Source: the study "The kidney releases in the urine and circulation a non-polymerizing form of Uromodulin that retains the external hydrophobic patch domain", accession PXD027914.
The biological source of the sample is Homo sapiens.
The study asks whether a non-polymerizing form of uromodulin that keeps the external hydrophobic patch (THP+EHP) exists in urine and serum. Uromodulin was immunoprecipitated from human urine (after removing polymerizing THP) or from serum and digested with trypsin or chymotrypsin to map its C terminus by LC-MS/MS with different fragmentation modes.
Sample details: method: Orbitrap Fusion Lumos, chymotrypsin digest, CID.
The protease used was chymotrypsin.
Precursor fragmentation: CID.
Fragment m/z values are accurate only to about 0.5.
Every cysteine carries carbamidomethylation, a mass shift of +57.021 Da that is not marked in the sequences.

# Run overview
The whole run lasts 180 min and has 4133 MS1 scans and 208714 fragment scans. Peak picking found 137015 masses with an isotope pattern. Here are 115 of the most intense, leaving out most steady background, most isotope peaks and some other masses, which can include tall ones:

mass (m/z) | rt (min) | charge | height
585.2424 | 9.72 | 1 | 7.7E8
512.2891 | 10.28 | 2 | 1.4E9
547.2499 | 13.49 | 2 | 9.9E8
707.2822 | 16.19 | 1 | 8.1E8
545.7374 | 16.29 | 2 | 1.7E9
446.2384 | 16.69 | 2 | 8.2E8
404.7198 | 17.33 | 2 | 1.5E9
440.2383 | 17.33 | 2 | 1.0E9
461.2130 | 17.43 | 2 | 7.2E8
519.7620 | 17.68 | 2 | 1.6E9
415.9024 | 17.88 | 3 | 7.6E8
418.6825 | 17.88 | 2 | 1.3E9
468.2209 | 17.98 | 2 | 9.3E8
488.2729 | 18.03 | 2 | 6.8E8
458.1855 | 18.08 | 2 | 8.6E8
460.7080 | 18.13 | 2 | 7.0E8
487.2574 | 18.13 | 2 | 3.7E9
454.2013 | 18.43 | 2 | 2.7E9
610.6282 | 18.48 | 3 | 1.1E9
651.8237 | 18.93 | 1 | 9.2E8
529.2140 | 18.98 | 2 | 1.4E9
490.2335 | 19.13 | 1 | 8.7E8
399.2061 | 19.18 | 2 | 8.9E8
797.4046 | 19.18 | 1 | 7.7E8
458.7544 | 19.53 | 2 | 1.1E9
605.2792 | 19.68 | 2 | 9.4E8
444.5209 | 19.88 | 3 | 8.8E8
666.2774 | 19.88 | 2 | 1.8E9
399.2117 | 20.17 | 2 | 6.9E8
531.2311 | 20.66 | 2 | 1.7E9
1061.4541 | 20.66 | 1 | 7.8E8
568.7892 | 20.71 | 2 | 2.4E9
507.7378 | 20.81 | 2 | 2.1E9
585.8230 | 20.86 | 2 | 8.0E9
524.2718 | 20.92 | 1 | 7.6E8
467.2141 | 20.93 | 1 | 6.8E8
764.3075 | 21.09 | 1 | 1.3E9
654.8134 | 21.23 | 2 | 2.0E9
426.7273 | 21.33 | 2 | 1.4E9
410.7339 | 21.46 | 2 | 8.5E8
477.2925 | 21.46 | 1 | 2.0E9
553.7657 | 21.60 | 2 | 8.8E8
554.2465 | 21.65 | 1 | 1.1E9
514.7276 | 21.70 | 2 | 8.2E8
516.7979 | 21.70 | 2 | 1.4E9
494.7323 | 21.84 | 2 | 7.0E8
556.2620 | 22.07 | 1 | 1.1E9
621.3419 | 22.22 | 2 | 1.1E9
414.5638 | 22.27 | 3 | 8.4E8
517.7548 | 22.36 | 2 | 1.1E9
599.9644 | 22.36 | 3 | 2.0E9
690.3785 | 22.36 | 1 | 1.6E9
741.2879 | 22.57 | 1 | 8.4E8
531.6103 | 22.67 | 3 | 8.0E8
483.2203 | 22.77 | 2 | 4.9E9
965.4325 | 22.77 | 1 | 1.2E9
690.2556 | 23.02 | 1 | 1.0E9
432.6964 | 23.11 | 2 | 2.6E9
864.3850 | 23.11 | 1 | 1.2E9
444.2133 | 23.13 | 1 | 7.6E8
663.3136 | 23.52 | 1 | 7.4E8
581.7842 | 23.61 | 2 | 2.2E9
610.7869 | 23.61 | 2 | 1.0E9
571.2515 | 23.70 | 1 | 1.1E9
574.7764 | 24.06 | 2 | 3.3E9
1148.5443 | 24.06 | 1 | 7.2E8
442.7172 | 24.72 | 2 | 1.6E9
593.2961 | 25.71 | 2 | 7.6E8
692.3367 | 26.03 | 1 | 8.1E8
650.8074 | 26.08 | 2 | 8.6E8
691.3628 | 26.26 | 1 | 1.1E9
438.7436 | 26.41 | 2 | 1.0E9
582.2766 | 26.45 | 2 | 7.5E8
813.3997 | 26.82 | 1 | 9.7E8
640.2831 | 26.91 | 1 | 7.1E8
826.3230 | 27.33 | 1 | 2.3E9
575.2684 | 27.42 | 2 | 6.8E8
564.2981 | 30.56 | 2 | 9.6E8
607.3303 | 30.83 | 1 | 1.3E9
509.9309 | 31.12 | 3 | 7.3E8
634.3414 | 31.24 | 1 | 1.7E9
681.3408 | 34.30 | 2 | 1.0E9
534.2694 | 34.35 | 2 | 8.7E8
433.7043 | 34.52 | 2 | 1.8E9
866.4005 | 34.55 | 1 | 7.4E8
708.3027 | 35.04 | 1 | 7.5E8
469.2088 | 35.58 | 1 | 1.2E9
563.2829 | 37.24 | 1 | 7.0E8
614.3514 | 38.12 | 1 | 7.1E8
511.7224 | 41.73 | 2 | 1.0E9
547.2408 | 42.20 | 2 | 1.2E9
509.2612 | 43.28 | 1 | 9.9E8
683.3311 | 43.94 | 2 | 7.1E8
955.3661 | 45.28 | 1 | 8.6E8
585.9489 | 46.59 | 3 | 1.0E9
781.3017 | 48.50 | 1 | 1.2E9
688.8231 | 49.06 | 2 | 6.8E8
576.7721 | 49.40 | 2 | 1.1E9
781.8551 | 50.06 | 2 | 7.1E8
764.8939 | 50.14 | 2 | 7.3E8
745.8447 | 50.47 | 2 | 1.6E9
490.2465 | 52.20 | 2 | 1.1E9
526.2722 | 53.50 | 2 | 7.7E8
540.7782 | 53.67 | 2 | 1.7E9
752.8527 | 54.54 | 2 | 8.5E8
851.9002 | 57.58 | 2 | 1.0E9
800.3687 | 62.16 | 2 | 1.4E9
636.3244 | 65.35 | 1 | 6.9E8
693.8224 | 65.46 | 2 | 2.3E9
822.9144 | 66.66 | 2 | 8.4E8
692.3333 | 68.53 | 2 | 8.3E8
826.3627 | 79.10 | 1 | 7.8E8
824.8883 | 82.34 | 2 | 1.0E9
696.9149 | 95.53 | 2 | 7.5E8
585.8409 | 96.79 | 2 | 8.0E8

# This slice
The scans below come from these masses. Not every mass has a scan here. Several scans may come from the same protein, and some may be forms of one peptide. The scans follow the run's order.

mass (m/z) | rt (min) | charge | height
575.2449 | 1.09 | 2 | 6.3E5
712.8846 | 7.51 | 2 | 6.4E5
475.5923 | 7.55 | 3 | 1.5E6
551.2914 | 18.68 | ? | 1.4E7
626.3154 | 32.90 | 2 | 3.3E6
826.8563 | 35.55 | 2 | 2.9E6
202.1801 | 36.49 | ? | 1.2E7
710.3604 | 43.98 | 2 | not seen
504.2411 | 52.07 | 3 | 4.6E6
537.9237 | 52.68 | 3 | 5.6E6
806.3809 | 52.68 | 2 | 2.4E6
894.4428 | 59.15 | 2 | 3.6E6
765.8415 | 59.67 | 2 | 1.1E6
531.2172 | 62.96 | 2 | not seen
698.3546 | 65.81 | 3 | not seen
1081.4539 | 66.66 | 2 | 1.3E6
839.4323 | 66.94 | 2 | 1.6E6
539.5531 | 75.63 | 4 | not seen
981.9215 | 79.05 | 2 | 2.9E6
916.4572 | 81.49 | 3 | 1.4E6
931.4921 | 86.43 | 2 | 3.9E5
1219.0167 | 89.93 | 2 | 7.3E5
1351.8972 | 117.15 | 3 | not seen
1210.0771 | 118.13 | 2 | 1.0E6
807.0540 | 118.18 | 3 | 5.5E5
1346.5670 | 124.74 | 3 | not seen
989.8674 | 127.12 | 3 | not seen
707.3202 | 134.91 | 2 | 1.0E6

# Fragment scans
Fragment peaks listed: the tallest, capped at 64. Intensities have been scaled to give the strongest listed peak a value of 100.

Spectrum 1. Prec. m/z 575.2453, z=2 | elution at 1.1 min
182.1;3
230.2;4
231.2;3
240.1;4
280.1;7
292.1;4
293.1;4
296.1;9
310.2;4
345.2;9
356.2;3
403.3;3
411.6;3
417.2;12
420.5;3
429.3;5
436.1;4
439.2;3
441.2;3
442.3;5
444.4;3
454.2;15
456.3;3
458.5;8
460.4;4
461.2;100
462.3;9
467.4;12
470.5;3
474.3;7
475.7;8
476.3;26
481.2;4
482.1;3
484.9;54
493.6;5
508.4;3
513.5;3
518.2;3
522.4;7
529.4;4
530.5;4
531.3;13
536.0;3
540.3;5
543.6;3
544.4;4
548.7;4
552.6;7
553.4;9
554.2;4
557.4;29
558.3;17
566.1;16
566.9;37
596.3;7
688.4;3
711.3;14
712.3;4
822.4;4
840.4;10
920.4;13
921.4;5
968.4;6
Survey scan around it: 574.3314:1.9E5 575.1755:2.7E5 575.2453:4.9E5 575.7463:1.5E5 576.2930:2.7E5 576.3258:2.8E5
Top candidate: TKHNDDEQY
Certainty: confident, 99%
Could also be: none found
Annotated peaks: 182.1 (y1), 310.2 (y2), 439.2 (y3), 920.4 (y7), 230.2 (b2), 481.2 (b4), 596.3 (b5), 711.3 (b6), 840.4 (b7), 968.4 (b8), 484.9 (b8++), 292.1 (y2-H2O), 822.4 (b7-H2O), 566.1 (parent-H2O++), 712.3 (b6 13C), 921.4 (y7 13C)

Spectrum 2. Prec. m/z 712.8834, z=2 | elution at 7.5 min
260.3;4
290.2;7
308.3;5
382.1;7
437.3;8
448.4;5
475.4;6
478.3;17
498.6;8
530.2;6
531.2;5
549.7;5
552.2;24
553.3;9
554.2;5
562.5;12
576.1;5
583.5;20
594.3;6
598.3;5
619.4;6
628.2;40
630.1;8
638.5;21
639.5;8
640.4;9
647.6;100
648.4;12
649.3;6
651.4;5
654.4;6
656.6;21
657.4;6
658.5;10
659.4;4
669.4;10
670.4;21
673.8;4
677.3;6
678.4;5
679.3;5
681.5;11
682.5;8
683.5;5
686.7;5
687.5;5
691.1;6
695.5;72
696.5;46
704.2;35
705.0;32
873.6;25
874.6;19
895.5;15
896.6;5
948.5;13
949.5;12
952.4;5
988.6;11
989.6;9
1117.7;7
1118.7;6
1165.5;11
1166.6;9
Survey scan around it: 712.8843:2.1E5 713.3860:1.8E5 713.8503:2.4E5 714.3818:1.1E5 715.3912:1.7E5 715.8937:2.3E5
Top candidate: GIHEDSQNRKKL
Certainty: confident, 99%
Could also be: none found
Annotated peaks: 260.3 (y2), 658.5 (y5), 873.6 (y7), 988.6 (y8), 1117.7 (y9), 628.2 (y10++), 308.3 (b3), 437.3 (b4), 552.2 (b5), 1165.5 (b10), 583.5 (b10++), 647.6 (b11++), 640.4 (y5-H2O), 290.2 (b3-H2O), 704.2 (parent-H2O++), 553.3 (b5 13C), 659.4 (y5 13C), 1166.6 (b10 13C)

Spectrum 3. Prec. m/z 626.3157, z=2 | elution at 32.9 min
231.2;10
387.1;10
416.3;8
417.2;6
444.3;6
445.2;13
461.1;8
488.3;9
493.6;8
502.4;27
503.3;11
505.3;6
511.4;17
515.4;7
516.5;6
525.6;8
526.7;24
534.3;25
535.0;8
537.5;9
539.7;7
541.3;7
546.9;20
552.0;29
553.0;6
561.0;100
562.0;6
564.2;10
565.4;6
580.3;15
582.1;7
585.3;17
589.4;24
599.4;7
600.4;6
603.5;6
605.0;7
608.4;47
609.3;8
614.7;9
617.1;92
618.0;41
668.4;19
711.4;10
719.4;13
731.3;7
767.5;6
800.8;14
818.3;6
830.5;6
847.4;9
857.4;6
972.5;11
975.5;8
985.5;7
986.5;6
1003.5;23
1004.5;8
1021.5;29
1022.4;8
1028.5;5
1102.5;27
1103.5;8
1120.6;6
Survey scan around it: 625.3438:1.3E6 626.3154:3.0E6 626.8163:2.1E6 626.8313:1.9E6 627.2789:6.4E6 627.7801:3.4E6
Top candidate: EFQQTDSGKVL
Certainty: confident, 99%
Could also be: none found
Annotated peaks: 231.2 (y2), 416.3 (y4), 503.3 (y5), 719.4 (y7), 847.4 (y8), 975.5 (y9), 488.3 (y9++), 1021.5 (b9), 511.4 (b9++), 1120.6 (b10), 561.0 (b10++), 830.5 (y8-NH3), 387.1 (b3-H2O), 515.4 (b4-H2O), 731.3 (b6-H2O), 818.3 (b7-H2O), 1003.5 (b9-H2O), 1102.5 (b10-H2O), 505.3 (a4), 617.1 (parent-H2O++), 1022.4 (b9 13C)

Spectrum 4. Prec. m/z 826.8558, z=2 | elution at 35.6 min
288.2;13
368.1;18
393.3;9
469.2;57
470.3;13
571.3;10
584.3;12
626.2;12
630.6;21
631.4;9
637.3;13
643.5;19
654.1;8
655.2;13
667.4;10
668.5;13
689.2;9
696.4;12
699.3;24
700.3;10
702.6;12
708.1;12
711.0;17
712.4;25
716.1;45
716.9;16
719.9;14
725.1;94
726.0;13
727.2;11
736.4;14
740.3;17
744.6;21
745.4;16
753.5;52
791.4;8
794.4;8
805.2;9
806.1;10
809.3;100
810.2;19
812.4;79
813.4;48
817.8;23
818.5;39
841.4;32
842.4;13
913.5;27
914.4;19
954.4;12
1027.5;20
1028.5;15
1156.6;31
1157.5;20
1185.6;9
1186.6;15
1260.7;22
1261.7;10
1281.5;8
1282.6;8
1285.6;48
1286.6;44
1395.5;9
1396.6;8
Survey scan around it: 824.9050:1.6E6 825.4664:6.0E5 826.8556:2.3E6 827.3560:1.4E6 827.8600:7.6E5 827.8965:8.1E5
Top candidate: TRNPDDITNEEYGE
Certainty: confident, 99%
Could also be: none found
Annotated peaks: 368.1 (y3), 626.2 (y5), 740.3 (y6), 841.4 (y7), 954.4 (y8), 1281.5 (y11), 1395.5 (y12), 469.2 (b4), 584.3 (b5), 699.3 (b6), 812.4 (b7), 913.5 (b8), 1027.5 (b9), 1156.6 (b10), 1285.6 (b11), 725.1 (b12++), 753.5 (b13++), 794.4 (b7-H2O), 817.8 (parent-H2O++), 470.3 (b4 13C), 700.3 (b6 13C), 813.4 (b7 13C), 842.4 (y7 13C), 914.4 (b8 13C), 1028.5 (b9 13C), 1157.5 (b10 13C), 1282.6 (y11 13C), 1286.6 (b11 13C), 1396.6 (y12 13C)

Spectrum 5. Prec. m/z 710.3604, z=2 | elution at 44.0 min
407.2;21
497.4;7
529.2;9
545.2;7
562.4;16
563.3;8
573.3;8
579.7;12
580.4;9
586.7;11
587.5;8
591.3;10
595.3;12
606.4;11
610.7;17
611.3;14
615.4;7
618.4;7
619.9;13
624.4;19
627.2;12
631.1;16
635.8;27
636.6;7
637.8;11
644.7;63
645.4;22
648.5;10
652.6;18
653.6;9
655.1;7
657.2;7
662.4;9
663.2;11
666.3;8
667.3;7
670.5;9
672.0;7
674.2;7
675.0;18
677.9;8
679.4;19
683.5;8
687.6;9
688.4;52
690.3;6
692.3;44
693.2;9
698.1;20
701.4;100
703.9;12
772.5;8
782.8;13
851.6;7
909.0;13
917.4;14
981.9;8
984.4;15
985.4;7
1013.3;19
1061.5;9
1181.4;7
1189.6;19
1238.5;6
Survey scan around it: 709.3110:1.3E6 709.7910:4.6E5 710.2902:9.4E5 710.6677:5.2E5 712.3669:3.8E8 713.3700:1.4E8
Top candidate: APEFQQTDSGKVL
Certainty: confident, 99%
Could also be: none found
Annotated peaks: 618.4 (y6), 675.0 (y12++), 573.3 (b5), 917.4 (b8), 1061.5 (b10), 1189.6 (b11), 644.7 (b12++), 683.5 (b6-H2O), 545.2 (a5)

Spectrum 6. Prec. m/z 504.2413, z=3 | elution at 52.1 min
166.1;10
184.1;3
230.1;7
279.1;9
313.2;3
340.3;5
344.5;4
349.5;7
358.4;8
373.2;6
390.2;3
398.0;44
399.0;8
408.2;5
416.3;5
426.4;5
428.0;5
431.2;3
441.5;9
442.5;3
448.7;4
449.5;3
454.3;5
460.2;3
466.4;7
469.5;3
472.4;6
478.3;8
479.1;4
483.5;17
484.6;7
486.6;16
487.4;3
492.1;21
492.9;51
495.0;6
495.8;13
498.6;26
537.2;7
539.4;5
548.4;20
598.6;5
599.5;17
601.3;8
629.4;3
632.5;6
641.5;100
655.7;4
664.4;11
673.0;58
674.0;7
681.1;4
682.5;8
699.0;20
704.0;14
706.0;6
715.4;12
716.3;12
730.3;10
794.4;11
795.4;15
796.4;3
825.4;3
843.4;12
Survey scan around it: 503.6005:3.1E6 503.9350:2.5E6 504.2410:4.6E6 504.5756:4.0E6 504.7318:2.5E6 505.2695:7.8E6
Top candidate: NDWEDHLAVKHF
Certainty: confident, 99%
Could also be: none found
Annotated peaks: 166.1 (y1), 431.2 (y3), 601.3 (y5), 426.4 (y7++), 548.4 (y9++), 641.5 (y10++), 699.0 (y11++), 230.1 (b2), 416.3 (b3), 673.0 (b11++), 398.0 (b3-H2O), 664.4 (b11-H2O++), 498.6 (parent-H2O+++), 399.0 (b3-H2O 13C)

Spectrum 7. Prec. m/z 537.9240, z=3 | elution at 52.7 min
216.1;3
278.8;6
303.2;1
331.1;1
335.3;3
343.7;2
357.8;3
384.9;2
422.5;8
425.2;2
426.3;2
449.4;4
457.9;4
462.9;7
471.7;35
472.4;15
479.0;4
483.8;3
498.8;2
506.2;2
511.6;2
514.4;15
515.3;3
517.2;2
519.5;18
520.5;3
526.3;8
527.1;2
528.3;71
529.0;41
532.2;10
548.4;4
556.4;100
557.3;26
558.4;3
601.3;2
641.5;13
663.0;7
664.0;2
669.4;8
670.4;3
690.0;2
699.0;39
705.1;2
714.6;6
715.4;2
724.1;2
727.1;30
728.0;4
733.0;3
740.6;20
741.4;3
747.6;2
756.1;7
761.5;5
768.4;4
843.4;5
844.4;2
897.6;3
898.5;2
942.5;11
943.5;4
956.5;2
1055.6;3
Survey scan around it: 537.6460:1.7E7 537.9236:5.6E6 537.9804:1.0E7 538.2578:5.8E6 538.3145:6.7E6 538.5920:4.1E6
Compared with scan 6, this peptide measures about 101.05 Da heavier. The peaks in common include scan 6's y7++, y9++, y10++ and y11++.
Top candidate: TNDWEDHLAVKHF
Certainty: probable, 90%
Could also be: none found
Annotated peaks: 357.8 (y6++), 426.3 (y7++), 483.8 (y8++), 548.4 (y9++), 641.5 (y10++), 699.0 (y11++), 756.1 (y12++), 216.1 (b2), 532.2 (parent-H2O+++)

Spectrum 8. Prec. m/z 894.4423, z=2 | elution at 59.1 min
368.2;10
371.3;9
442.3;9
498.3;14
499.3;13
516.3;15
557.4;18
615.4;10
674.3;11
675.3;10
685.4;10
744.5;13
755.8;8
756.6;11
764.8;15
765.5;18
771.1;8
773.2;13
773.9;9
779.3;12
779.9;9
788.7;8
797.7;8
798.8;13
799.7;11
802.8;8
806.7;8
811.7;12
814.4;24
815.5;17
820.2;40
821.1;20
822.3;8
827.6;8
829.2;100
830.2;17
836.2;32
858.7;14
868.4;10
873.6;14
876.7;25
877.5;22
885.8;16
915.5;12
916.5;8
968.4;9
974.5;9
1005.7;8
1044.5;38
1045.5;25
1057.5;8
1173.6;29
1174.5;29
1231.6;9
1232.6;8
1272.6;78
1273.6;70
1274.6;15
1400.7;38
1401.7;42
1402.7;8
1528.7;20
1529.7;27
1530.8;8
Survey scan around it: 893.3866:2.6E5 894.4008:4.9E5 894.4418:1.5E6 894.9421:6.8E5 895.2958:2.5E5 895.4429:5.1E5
Top candidate: TRAIDQETEEVQQQL
Certainty: confident, 99%
Could also be: none found
Annotated peaks: 516.3 (y4), 615.4 (y5), 744.5 (y6), 873.6 (y7), 974.5 (y8), 1231.6 (y10), 1530.8 (y13), 442.3 (b4), 557.4 (b5), 685.4 (b6), 814.4 (b7), 915.5 (b8), 1044.5 (b9), 1173.6 (b10), 1272.6 (b11), 1400.7 (b12), 1528.7 (b13), 829.2 (b14++), 371.3 (y3-NH3), 498.3 (y4-H2O), 885.8 (parent-H2O++), 916.5 (b8 13C), 1045.5 (b9 13C), 1232.6 (y10 13C), 1273.6 (b11 13C)

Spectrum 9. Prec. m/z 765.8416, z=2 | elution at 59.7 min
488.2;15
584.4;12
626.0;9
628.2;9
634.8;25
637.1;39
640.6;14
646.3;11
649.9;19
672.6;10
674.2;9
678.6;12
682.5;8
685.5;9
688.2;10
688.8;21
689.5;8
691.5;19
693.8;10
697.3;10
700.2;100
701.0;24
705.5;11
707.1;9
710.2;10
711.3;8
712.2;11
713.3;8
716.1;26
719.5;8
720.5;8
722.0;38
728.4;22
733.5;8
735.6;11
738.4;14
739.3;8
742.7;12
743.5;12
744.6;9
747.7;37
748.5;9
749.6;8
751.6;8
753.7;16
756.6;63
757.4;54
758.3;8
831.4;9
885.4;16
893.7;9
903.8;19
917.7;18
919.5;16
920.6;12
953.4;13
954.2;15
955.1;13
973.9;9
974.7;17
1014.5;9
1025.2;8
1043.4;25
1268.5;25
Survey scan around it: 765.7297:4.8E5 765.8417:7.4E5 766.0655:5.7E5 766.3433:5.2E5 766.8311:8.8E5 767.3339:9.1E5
Top candidate: AGTGTEEGAGPDPQML
Certainty: probable, 90%
Could also be: none found
Annotated peaks: 488.2 (y4), 700.2 (y6), 885.4 (y9), 1014.5 (y10), 646.3 (b7), 831.4 (b10), 1043.4 (b12), 1268.5 (b14), 628.2 (b7-H2O), 756.6 (parent-H2O++)

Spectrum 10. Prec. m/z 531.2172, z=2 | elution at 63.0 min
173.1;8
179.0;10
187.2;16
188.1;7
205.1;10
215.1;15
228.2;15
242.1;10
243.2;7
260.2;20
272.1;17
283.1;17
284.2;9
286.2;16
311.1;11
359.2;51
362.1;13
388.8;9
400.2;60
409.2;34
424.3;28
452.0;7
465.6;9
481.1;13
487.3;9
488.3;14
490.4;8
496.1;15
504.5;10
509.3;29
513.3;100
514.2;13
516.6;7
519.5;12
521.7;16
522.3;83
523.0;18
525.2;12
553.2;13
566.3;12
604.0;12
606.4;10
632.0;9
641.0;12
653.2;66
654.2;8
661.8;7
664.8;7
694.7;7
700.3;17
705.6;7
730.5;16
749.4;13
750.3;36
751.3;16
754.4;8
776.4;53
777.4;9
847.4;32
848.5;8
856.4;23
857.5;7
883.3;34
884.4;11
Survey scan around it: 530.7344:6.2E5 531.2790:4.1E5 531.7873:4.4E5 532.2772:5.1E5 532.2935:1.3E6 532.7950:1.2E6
Top candidate: FVDFGSTEC
Certainty: confident, 99%
Could also be: none found
Annotated peaks: 179.0 (y1), 409.2 (y3), 496.1 (y4), 553.2 (y5), 700.3 (y6), 362.1 (b3), 509.3 (b4), 566.3 (b5), 653.2 (b6), 754.4 (b7), 883.3 (b8), 522.3 (parent-H2O++), 654.2 (b6 13C), 884.4 (b8 13C)

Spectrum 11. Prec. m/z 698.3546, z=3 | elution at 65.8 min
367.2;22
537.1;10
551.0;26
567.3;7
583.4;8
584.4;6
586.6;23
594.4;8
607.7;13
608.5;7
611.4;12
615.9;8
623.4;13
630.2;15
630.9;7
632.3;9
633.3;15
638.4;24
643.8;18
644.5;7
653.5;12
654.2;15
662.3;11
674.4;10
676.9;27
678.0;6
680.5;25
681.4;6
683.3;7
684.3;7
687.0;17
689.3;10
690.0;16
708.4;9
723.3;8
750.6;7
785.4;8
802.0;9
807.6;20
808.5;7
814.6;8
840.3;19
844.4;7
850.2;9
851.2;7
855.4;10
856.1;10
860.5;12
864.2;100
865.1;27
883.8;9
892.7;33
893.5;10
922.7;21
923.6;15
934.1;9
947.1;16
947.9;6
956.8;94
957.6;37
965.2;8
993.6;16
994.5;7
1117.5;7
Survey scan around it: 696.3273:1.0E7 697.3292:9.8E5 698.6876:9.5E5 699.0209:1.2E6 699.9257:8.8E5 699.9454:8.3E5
Top candidate: TRQVVDCQLADVNNIGKY
Certainty: confident, 99%
Could also be: none found
Annotated peaks: 367.2 (y3), 594.4 (y5), 708.4 (y6), 922.7 (y8), 993.6 (y9), 551.0 (b9++), 586.6 (b10++), 643.8 (b11++), 750.6 (b13++), 864.2 (b15++), 892.7 (b16++), 956.8 (b17++), 638.4 (b17+++), 567.3 (b5-NH3), 807.6 (y7 or b14++), 923.6 (y8 13C), 994.5 (y9 13C)

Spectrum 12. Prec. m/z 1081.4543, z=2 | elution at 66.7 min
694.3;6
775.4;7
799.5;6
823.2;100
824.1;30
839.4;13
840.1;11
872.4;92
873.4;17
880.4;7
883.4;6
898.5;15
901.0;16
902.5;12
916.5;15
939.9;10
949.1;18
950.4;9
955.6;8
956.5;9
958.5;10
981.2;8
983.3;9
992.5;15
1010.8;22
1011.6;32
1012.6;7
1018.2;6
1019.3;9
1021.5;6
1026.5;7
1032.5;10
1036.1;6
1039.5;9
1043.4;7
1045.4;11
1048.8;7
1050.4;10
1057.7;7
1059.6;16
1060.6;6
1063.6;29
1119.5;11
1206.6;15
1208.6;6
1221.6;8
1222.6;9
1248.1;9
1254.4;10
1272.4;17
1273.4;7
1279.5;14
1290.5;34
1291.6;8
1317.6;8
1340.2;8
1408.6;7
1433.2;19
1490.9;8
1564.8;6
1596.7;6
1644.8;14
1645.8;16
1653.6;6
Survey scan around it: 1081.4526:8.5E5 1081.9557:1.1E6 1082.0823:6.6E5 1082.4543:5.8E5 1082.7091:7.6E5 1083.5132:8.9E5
Against scan 10, this peptide measures about 1100.47 Da heavier. Recurring here: that scan's b8. Moved by the same mass: that scan's y1 to 1279.5 (y12 here), y4 to 1596.7 (y15 here), y5 to 1653.6 (y16 here).
Top candidate: FVDFGSTECSCPPGGGKISC
Certainty: confident, 99%
Could also be: none found
Annotated peaks: 775.4 (y8), 872.4 (y9), 1032.5 (y10), 1119.5 (y11), 1279.5 (y12), 1408.6 (y13), 1596.7 (y15), 1653.6 (y16), 901.0 (y17++), 958.5 (y18++), 883.4 (b8), 1043.4 (b9), 1290.5 (b11), 949.1 (b18++), 992.5 (b19++), 1272.4 (b11-H2O), 873.4 (y9 13C), 1273.4 (b11-H2O 13C), 1291.6 (b11 13C)

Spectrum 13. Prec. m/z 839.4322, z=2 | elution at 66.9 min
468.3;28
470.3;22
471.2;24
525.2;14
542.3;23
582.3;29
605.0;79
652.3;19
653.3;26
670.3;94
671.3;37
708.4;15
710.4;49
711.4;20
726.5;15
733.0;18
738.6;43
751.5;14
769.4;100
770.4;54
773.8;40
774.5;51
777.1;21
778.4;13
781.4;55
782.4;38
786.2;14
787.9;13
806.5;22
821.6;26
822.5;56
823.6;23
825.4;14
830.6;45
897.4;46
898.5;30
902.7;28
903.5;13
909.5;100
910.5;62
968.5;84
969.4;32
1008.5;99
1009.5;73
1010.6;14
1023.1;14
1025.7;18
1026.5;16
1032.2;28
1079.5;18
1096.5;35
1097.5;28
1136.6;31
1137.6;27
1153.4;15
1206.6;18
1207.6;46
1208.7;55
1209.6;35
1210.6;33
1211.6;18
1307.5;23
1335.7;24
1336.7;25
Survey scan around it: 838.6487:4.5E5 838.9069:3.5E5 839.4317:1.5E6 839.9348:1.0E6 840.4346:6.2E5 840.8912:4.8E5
Top candidate: GGEVQAGAVQAGAGGPPAAL
Certainty: confident, 99%
Could also be: none found
Annotated peaks: 468.3 (y5), 582.3 (y7), 710.4 (y9), 781.4 (y10), 909.5 (y11), 1008.5 (y12), 1136.6 (y14), 1207.6 (y15), 1335.7 (y16), 471.2 (b5), 542.3 (b6), 670.3 (b8), 769.4 (b9), 897.4 (b10), 968.5 (b11), 1096.5 (b13), 652.3 (b8-H2O), 525.2 (b6-NH3 or y6), 653.3 (y8 or b8-NH3), 1079.5 (y13 or b13-NH3), 830.6 (parent-H2O++), 671.3 (b8 13C), 711.4 (y9 13C), 770.4 (b9 13C), 898.5 (b10 13C), 910.5 (y11 13C), 969.4 (b11 13C), 1009.5 (y12 13C), 1097.5 (b13 13C), 1137.6 (y14 13C), 1336.7 (y16 13C)

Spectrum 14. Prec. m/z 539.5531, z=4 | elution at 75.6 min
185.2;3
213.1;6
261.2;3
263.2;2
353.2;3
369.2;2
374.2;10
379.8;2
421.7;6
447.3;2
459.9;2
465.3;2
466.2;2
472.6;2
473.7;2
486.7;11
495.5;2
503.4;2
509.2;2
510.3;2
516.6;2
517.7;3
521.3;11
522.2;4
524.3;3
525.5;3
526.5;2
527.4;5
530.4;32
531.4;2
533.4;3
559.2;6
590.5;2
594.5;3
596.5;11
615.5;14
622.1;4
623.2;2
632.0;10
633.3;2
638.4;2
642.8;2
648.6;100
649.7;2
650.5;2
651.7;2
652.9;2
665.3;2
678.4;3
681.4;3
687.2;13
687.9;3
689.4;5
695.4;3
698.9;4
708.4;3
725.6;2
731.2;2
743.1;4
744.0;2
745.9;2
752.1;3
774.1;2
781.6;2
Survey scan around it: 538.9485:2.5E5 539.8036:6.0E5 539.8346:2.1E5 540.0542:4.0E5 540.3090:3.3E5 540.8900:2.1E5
Top candidate: LVVGPQALDPVVRDSVPKEH
Certainty: confident, 99%
Could also be: none found
Annotated peaks: 632.0 (y11++), 689.4 (y12++), 521.3 (y14+++), 596.5 (y16+++), 615.5 (y17+++), 648.6 (y18+++), 213.1 (b2), 466.2 (b5), 594.5 (b6), 774.1 (b15++), 678.4 (y6-H2O), 486.7 (b10-H2O++)

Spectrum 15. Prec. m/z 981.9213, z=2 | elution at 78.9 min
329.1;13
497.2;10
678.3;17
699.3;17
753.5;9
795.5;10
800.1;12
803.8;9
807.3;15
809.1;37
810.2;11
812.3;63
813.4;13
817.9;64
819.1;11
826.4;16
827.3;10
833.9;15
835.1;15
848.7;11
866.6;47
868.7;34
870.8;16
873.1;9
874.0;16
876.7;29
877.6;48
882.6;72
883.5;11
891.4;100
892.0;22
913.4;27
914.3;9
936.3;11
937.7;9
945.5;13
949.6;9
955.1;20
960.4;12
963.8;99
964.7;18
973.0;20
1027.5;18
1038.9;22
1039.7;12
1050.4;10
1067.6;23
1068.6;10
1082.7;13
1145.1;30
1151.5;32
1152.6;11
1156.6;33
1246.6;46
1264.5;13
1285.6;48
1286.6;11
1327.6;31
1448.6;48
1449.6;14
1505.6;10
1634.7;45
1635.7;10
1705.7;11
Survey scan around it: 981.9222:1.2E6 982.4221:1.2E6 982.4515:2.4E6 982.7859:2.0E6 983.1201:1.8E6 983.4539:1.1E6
Relative to scan 4, the neutral mass is about 310.13 Da heavier. Shared peaks include that scan's b6, b7, b8, b9, b10, b11 and b13++. Shifted by that mass: that scan's y3 to 678.3 (y5 here), y5 to 936.3 (y7 here), y6 to 1050.4 (y8 here), y7 to 1151.5 (y9 here), y8 to 1264.5 (y10 here).
Top candidate: TRNPDDITNEEYGEFY
Certainty: confident, 99%
Could also be: none found
Annotated peaks: 329.1 (y2), 678.3 (y5), 807.3 (y6), 936.3 (y7), 1050.4 (y8), 1151.5 (y9), 1264.5 (y10), 1705.7 (y14), 699.3 (b6), 812.3 (b7), 913.4 (b8), 1027.5 (b9), 1156.6 (b10), 1285.6 (b11), 1448.6 (b12), 1505.6 (b13), 753.5 (b13++), 1634.7 (b14), 817.9 (b14++), 891.4 (b15++), 497.2 (y4-H2O), 973.0 (parent-H2O++), 813.4 (b7 13C), 914.3 (b8 13C), 1152.6 (y9 13C), 1286.6 (b11 13C), 1449.6 (b12 13C), 1635.7 (b14 13C)

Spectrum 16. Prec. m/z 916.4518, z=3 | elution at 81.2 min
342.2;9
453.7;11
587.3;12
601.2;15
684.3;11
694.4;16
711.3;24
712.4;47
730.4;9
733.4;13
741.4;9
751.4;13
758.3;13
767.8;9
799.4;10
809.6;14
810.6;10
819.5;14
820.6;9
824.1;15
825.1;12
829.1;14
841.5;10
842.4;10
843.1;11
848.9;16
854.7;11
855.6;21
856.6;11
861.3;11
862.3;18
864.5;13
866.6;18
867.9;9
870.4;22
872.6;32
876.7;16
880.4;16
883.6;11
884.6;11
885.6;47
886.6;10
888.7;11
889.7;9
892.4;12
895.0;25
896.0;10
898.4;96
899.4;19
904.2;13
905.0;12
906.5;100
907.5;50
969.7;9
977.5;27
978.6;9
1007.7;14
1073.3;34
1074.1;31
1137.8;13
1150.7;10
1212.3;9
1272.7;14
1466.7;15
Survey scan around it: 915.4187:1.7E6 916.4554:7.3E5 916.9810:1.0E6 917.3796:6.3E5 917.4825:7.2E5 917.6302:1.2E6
Top candidate: TRAIDQETEEVQQQLAPPPPGHSAF selected as M+1
Certainty: probable, 85%
Could also be: other (unlikely, 15%)
Annotated peaks: 712.4 (y7), 809.6 (y8), 906.5 (y9), 453.7 (y9++), 977.5 (y10), 587.3 (b10++), 1272.7 (b11), 829.1 (b14++), 885.6 (b15++), 969.7 (b17++), 1212.3 (b22++), 694.4 (y7-H2O), 898.4 (b8-NH3), 810.6 (y8 13C), 899.4 (b8-NH3 13C), 907.5 (y9 13C), 978.6 (y10 13C)

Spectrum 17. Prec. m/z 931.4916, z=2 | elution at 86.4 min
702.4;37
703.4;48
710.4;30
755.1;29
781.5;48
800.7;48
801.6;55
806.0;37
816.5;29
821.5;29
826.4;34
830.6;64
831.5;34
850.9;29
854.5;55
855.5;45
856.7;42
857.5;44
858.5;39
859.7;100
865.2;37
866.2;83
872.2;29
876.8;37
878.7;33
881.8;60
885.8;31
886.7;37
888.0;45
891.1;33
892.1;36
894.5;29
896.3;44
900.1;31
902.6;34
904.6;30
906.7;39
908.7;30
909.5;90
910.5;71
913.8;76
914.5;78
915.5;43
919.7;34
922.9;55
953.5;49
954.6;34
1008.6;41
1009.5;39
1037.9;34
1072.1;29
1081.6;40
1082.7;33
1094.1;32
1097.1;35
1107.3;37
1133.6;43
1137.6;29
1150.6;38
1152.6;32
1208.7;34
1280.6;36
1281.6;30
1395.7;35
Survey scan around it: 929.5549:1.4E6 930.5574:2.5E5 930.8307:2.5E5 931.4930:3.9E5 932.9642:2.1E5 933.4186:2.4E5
Relative to scan 13, the neutral mass is about 184.12 Da heavier. Shared peaks include that scan's y9, y10, y11 and y12. Shifted by that mass: scan 13's b8 to 854.5 (b10 here), b9 to 953.5 (b11 here), b10 to 1081.6 (b12 here), b11 to 1152.6 (b13 here).
Top candidate: ALGGEVQAGAVQAGAGGPPAAL
Certainty: possible, 60%
Could also be: other (possible, 40%)
Annotated peaks: 710.4 (y9), 781.5 (y10), 909.5 (y11), 1008.6 (y12), 854.5 (b10), 953.5 (b11), 1081.6 (b12), 1152.6 (b13), 922.9 (parent-H2O++), 954.6 (b11 13C), 1082.7 (b12 13C)

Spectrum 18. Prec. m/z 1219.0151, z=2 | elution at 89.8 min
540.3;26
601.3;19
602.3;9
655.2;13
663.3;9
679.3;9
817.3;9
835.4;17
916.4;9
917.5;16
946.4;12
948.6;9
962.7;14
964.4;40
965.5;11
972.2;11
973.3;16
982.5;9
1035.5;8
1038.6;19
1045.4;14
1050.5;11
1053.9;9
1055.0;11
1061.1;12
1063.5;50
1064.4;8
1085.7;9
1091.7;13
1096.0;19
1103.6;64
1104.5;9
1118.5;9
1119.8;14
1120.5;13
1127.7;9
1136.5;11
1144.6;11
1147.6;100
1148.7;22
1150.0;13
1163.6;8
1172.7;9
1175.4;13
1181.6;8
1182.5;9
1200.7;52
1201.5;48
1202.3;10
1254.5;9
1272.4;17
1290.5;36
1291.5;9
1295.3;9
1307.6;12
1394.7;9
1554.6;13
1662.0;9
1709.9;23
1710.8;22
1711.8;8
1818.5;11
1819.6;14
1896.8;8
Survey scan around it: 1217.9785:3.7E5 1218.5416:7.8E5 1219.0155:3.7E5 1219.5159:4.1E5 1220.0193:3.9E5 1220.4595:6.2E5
Relative to scan 12, the neutral mass is about 275.12 Da heavier. The peaks in common include that scan's b11. Shifted by that mass: that scan's y8 to 1050.5 (y10 here), y9 to 1147.6 (y11 here), y10 to 1307.6 (y12 here), y11 to 1394.7 (y13 here), y12 to 1554.6 (y14 here).
Top candidate: FVDFGSTECSCPPGGGKISCQF
Certainty: probable, 90%
Could also be: none found
Annotated peaks: 1050.5 (y10), 1147.6 (y11), 1307.6 (y12), 1394.7 (y13), 1554.6 (y14), 1038.6 (y19++), 1096.0 (y20++), 1290.5 (b11), 1896.8 (b18), 1272.4 (b11-H2O), 1063.5 (b20-H2O++), 1136.5 (b21++ or y21-H2O++), 1148.7 (y11 13C), 1291.5 (b11 13C)

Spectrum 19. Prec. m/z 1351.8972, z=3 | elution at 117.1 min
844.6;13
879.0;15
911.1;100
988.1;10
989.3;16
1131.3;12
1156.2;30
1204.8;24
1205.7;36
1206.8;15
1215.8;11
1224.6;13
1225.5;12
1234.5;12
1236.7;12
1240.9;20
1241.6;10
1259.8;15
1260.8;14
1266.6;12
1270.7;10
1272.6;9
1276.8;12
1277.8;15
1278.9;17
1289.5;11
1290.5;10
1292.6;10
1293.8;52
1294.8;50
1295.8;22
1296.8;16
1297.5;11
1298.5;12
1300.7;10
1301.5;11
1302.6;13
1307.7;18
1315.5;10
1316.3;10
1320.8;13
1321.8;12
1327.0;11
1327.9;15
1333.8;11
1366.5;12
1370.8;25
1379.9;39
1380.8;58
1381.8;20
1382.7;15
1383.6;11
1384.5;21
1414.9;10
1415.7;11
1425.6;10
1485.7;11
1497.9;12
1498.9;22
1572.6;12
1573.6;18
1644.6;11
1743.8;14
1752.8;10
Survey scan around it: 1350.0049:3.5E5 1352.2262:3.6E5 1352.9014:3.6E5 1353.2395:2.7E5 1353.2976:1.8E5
Top candidate: GLGIDEDDPTADDTSAAVTEEMPPLEGDDDTSRM(ox)EEVD
Certainty: probable, 90%
Could also be: none found
Annotated peaks: 1384.5 (y12), 911.1 (y16++), 1156.2 (y20++), 1205.7 (y21++), 1240.9 (y22++), 1276.8 (y23++), 1370.8 (y25++), 1485.7 (y27++), 1415.7 (b14), 1573.6 (b16), 1644.6 (b17), 1743.8 (b18), 1366.5 (y12-H2O)

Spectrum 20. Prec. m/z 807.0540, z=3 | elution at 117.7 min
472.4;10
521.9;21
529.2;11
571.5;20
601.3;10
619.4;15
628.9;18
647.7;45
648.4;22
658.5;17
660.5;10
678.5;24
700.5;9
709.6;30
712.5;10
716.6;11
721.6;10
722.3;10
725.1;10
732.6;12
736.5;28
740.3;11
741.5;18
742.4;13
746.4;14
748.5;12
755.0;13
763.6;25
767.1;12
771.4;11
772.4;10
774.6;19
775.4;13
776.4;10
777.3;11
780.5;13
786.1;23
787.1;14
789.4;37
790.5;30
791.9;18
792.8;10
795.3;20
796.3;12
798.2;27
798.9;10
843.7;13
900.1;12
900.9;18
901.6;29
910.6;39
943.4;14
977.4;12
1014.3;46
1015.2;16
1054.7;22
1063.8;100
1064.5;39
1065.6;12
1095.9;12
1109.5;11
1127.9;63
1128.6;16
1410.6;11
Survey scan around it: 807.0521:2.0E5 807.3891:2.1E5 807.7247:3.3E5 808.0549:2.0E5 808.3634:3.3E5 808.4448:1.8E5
Top candidate: RTPEVTCVVVDVSQDDPEVQF
Certainty: confident, 99%
Could also be: none found
Annotated peaks: 619.4 (y5), 977.4 (y8), 1064.5 (y9), 943.4 (b8), 472.4 (b8++), 521.9 (b9++), 571.5 (b10++), 628.9 (b11++), 678.5 (b12++), 722.3 (b13++), 786.1 (b14++), 843.7 (b15++), 900.9 (b16++), 1014.3 (b18++), 1063.8 (b19++), 1127.9 (b20++), 601.3 (y5-H2O), 1065.6 (y9 13C)

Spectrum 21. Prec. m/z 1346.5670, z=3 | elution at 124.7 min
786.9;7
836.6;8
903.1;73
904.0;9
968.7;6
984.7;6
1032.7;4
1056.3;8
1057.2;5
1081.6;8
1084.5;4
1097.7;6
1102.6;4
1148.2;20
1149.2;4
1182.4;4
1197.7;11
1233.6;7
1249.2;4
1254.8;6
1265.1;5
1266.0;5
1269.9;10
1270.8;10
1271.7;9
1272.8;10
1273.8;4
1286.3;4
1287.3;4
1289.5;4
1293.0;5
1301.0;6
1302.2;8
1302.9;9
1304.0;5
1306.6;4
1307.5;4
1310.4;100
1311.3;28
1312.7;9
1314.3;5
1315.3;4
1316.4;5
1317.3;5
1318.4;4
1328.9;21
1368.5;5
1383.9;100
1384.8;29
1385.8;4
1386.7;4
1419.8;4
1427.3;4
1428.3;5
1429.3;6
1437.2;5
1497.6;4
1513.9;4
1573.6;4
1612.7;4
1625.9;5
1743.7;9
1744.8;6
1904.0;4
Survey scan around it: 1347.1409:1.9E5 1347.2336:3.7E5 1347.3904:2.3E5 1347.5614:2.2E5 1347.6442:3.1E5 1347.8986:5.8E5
Compared with scan 19, this peptide measures about 15.99 Da lighter. The peaks in common include scan 19's b16 and b18. Moved by the same mass, divided by the ion's charge: that scan's y12 to 1368.5, y16++ to 903.1, y20++ to 1148.2, y21++ to 1197.7.
Top candidate: GLGIDEDDPTADDTSAAVTEEMPPLEGDDDTSRMEEVD
Certainty: probable, 90%
Could also be: none found
Annotated peaks: 1081.6 (y9), 1368.5 (y12), 1497.6 (y13), 903.1 (y16++), 1097.7 (y19++), 1148.2 (y20++), 1197.7 (y21++), 1084.5 (b11), 1573.6 (b16), 1743.7 (b18), 1744.8 (b18 13C)

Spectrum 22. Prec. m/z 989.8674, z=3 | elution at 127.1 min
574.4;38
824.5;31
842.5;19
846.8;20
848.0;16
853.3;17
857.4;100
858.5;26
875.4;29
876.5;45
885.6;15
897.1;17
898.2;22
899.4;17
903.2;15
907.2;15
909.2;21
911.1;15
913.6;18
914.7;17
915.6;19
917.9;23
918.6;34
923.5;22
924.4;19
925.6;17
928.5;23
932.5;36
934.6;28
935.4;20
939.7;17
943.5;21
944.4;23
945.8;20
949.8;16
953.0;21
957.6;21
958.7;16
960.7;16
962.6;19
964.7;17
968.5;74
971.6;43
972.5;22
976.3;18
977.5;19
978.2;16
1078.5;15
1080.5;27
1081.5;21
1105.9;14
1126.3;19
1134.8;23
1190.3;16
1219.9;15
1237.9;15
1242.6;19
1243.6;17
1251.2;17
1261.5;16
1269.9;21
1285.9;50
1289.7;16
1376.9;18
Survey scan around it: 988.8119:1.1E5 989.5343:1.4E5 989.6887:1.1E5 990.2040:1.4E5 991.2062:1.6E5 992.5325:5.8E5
Top candidate: TIVDTGIGM(ox)TKADLINNLGTIAKSGTKAF selected as M+1
Certainty: unlikely, 20%
Could also be: TLVDTGIGM(ox)TKADLINNLGTIAKSGTKAF selected as M+1 (unlikely, 20%); other (possible, 60%)
Mass alone cannot separate the I and L versions.
Annotated peaks (best match): 1080.5 (y11), 824.5 (y16++), 1269.9 (y25++), 1376.9 (y27++), 918.6 (y27+++), 1251.2 (b25++), 1289.7 (y13-H2O), 876.5 (a9), 1081.5 (y11 13C)

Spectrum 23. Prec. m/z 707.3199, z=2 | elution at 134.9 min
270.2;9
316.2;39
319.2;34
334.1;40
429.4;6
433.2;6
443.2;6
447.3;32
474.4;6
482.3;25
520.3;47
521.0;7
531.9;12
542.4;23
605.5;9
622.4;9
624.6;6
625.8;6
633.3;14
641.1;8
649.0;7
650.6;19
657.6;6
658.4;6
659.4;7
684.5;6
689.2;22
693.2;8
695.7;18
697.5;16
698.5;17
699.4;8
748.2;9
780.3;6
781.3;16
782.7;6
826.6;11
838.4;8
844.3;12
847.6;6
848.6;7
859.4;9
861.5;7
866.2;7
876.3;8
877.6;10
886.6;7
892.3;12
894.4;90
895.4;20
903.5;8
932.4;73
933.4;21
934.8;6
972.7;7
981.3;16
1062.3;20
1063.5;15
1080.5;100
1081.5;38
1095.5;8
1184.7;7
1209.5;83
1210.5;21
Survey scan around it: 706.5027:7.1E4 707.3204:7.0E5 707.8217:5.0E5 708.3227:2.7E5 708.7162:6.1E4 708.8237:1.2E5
Top candidate: NGFYPSDISVEW
Certainty: confident, 99%
Could also be: none found
Annotated peaks: 334.1 (y2), 433.2 (y3), 520.3 (y4), 633.3 (y5), 932.4 (y8), 1095.5 (y9), 319.2 (b3), 482.3 (b4), 781.3 (b7), 894.4 (b8), 981.3 (b9), 1080.5 (b10), 1209.5 (b11), 876.3 (b8-H2O), 698.5 (parent-H2O++), 895.4 (b8 13C), 933.4 (y8 13C), 1081.5 (b10 13C), 1210.5 (b11 13C)

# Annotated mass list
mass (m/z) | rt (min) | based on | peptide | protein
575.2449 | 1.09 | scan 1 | TKHNDDEQY | HSP90AA1 (or a close relative)
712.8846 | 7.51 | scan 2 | GIHEDSQNRKKL | HSP90AA1
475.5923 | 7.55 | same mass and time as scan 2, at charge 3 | GIHEDSQNRKKL | HSP90AA1
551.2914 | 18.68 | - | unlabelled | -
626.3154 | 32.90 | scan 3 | EFQQTDSGKVL | APOA5
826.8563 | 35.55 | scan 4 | TRNPDDITNEEYGE | HSP90AA1 (or a close relative)
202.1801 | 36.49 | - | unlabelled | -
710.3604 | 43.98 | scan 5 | APEFQQTDSGKVL | APOA5
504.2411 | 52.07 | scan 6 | NDWEDHLAVKHF | HSP90AA1 (or a close relative)
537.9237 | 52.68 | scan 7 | TNDWEDHLAVKHF | HSP90AA1 (or a close relative)
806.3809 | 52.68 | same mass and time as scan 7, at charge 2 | TNDWEDHLAVKHF | HSP90AA1 (or a close relative)
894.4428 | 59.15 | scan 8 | TRAIDQETEEVQQQL | APOA5
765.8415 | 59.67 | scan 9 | AGTGTEEGAGPDPQML | APOA5
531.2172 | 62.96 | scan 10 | FVDFGSTEC | FBLN2
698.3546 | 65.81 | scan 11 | TRQVVDCQLADVNNIGKY | LAP3
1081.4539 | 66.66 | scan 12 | FVDFGSTECSCPPGGGKISC | FBLN2
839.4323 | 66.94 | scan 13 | GGEVQAGAVQAGAGGPPAAL | FBLN2
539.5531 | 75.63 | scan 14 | LVVGPQALDPVVRDSVPKEH | HDHD3
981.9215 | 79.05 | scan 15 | TRNPDDITNEEYGEFY | HSP90AA1
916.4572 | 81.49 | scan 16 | TRAIDQETEEVQQQLAPPPPGHSAF selected as M+1 | APOA5
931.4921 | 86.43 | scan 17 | ALGGEVQAGAVQAGAGGPPAAL (uncertain) | FBLN2, if the peptide is right
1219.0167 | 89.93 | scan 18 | FVDFGSTECSCPPGGGKISCQF | FBLN2
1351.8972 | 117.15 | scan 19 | GLGIDEDDPTADDTSAAVTEEMPPLEGDDDTSRM(ox)EEVD | HSP90AA1
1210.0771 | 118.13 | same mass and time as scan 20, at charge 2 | RTPEVTCVVVDVSQDDPEVQF | -
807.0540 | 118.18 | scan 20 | RTPEVTCVVVDVSQDDPEVQF | -
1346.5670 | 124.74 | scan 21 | GLGIDEDDPTADDTSAAVTEEMPPLEGDDDTSRMEEVD | HSP90AA1
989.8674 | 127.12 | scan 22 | TIVDTGIGM(ox)TKADLINNLGTIAKSGTKAF selected as M+1 (only a guess) | HSP90AA1 (or a close relative), if the peptide is right
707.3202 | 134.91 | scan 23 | NGFYPSDISVEW | -

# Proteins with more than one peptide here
- Scans 1, 2, 4, 6, 7, 15, 19 and 21: 7 peptides of Heat shock protein HSP 90-alpha (HSP90AA1, P07900). These scans cover residues 152-160, 298-313, 317-329, 448-459 and 695-732 of its 732 residues. 4 of the peptides could also come from a close relative. Scan 22 may belong here too.
- Scans 3, 5, 8, 9 and 16: 5 peptides of Apolipoprotein A-V (APOA5, Q6Q788). These scans cover residues 262-277 and 300-337 of its 366 residues.
- Scans 10, 12, 13 and 18: 4 peptides of Fibulin-2 (FBLN2, P98095). These scans cover residues 90-111 and 213-232 of its 1184 residues. Scan 17 may belong here too.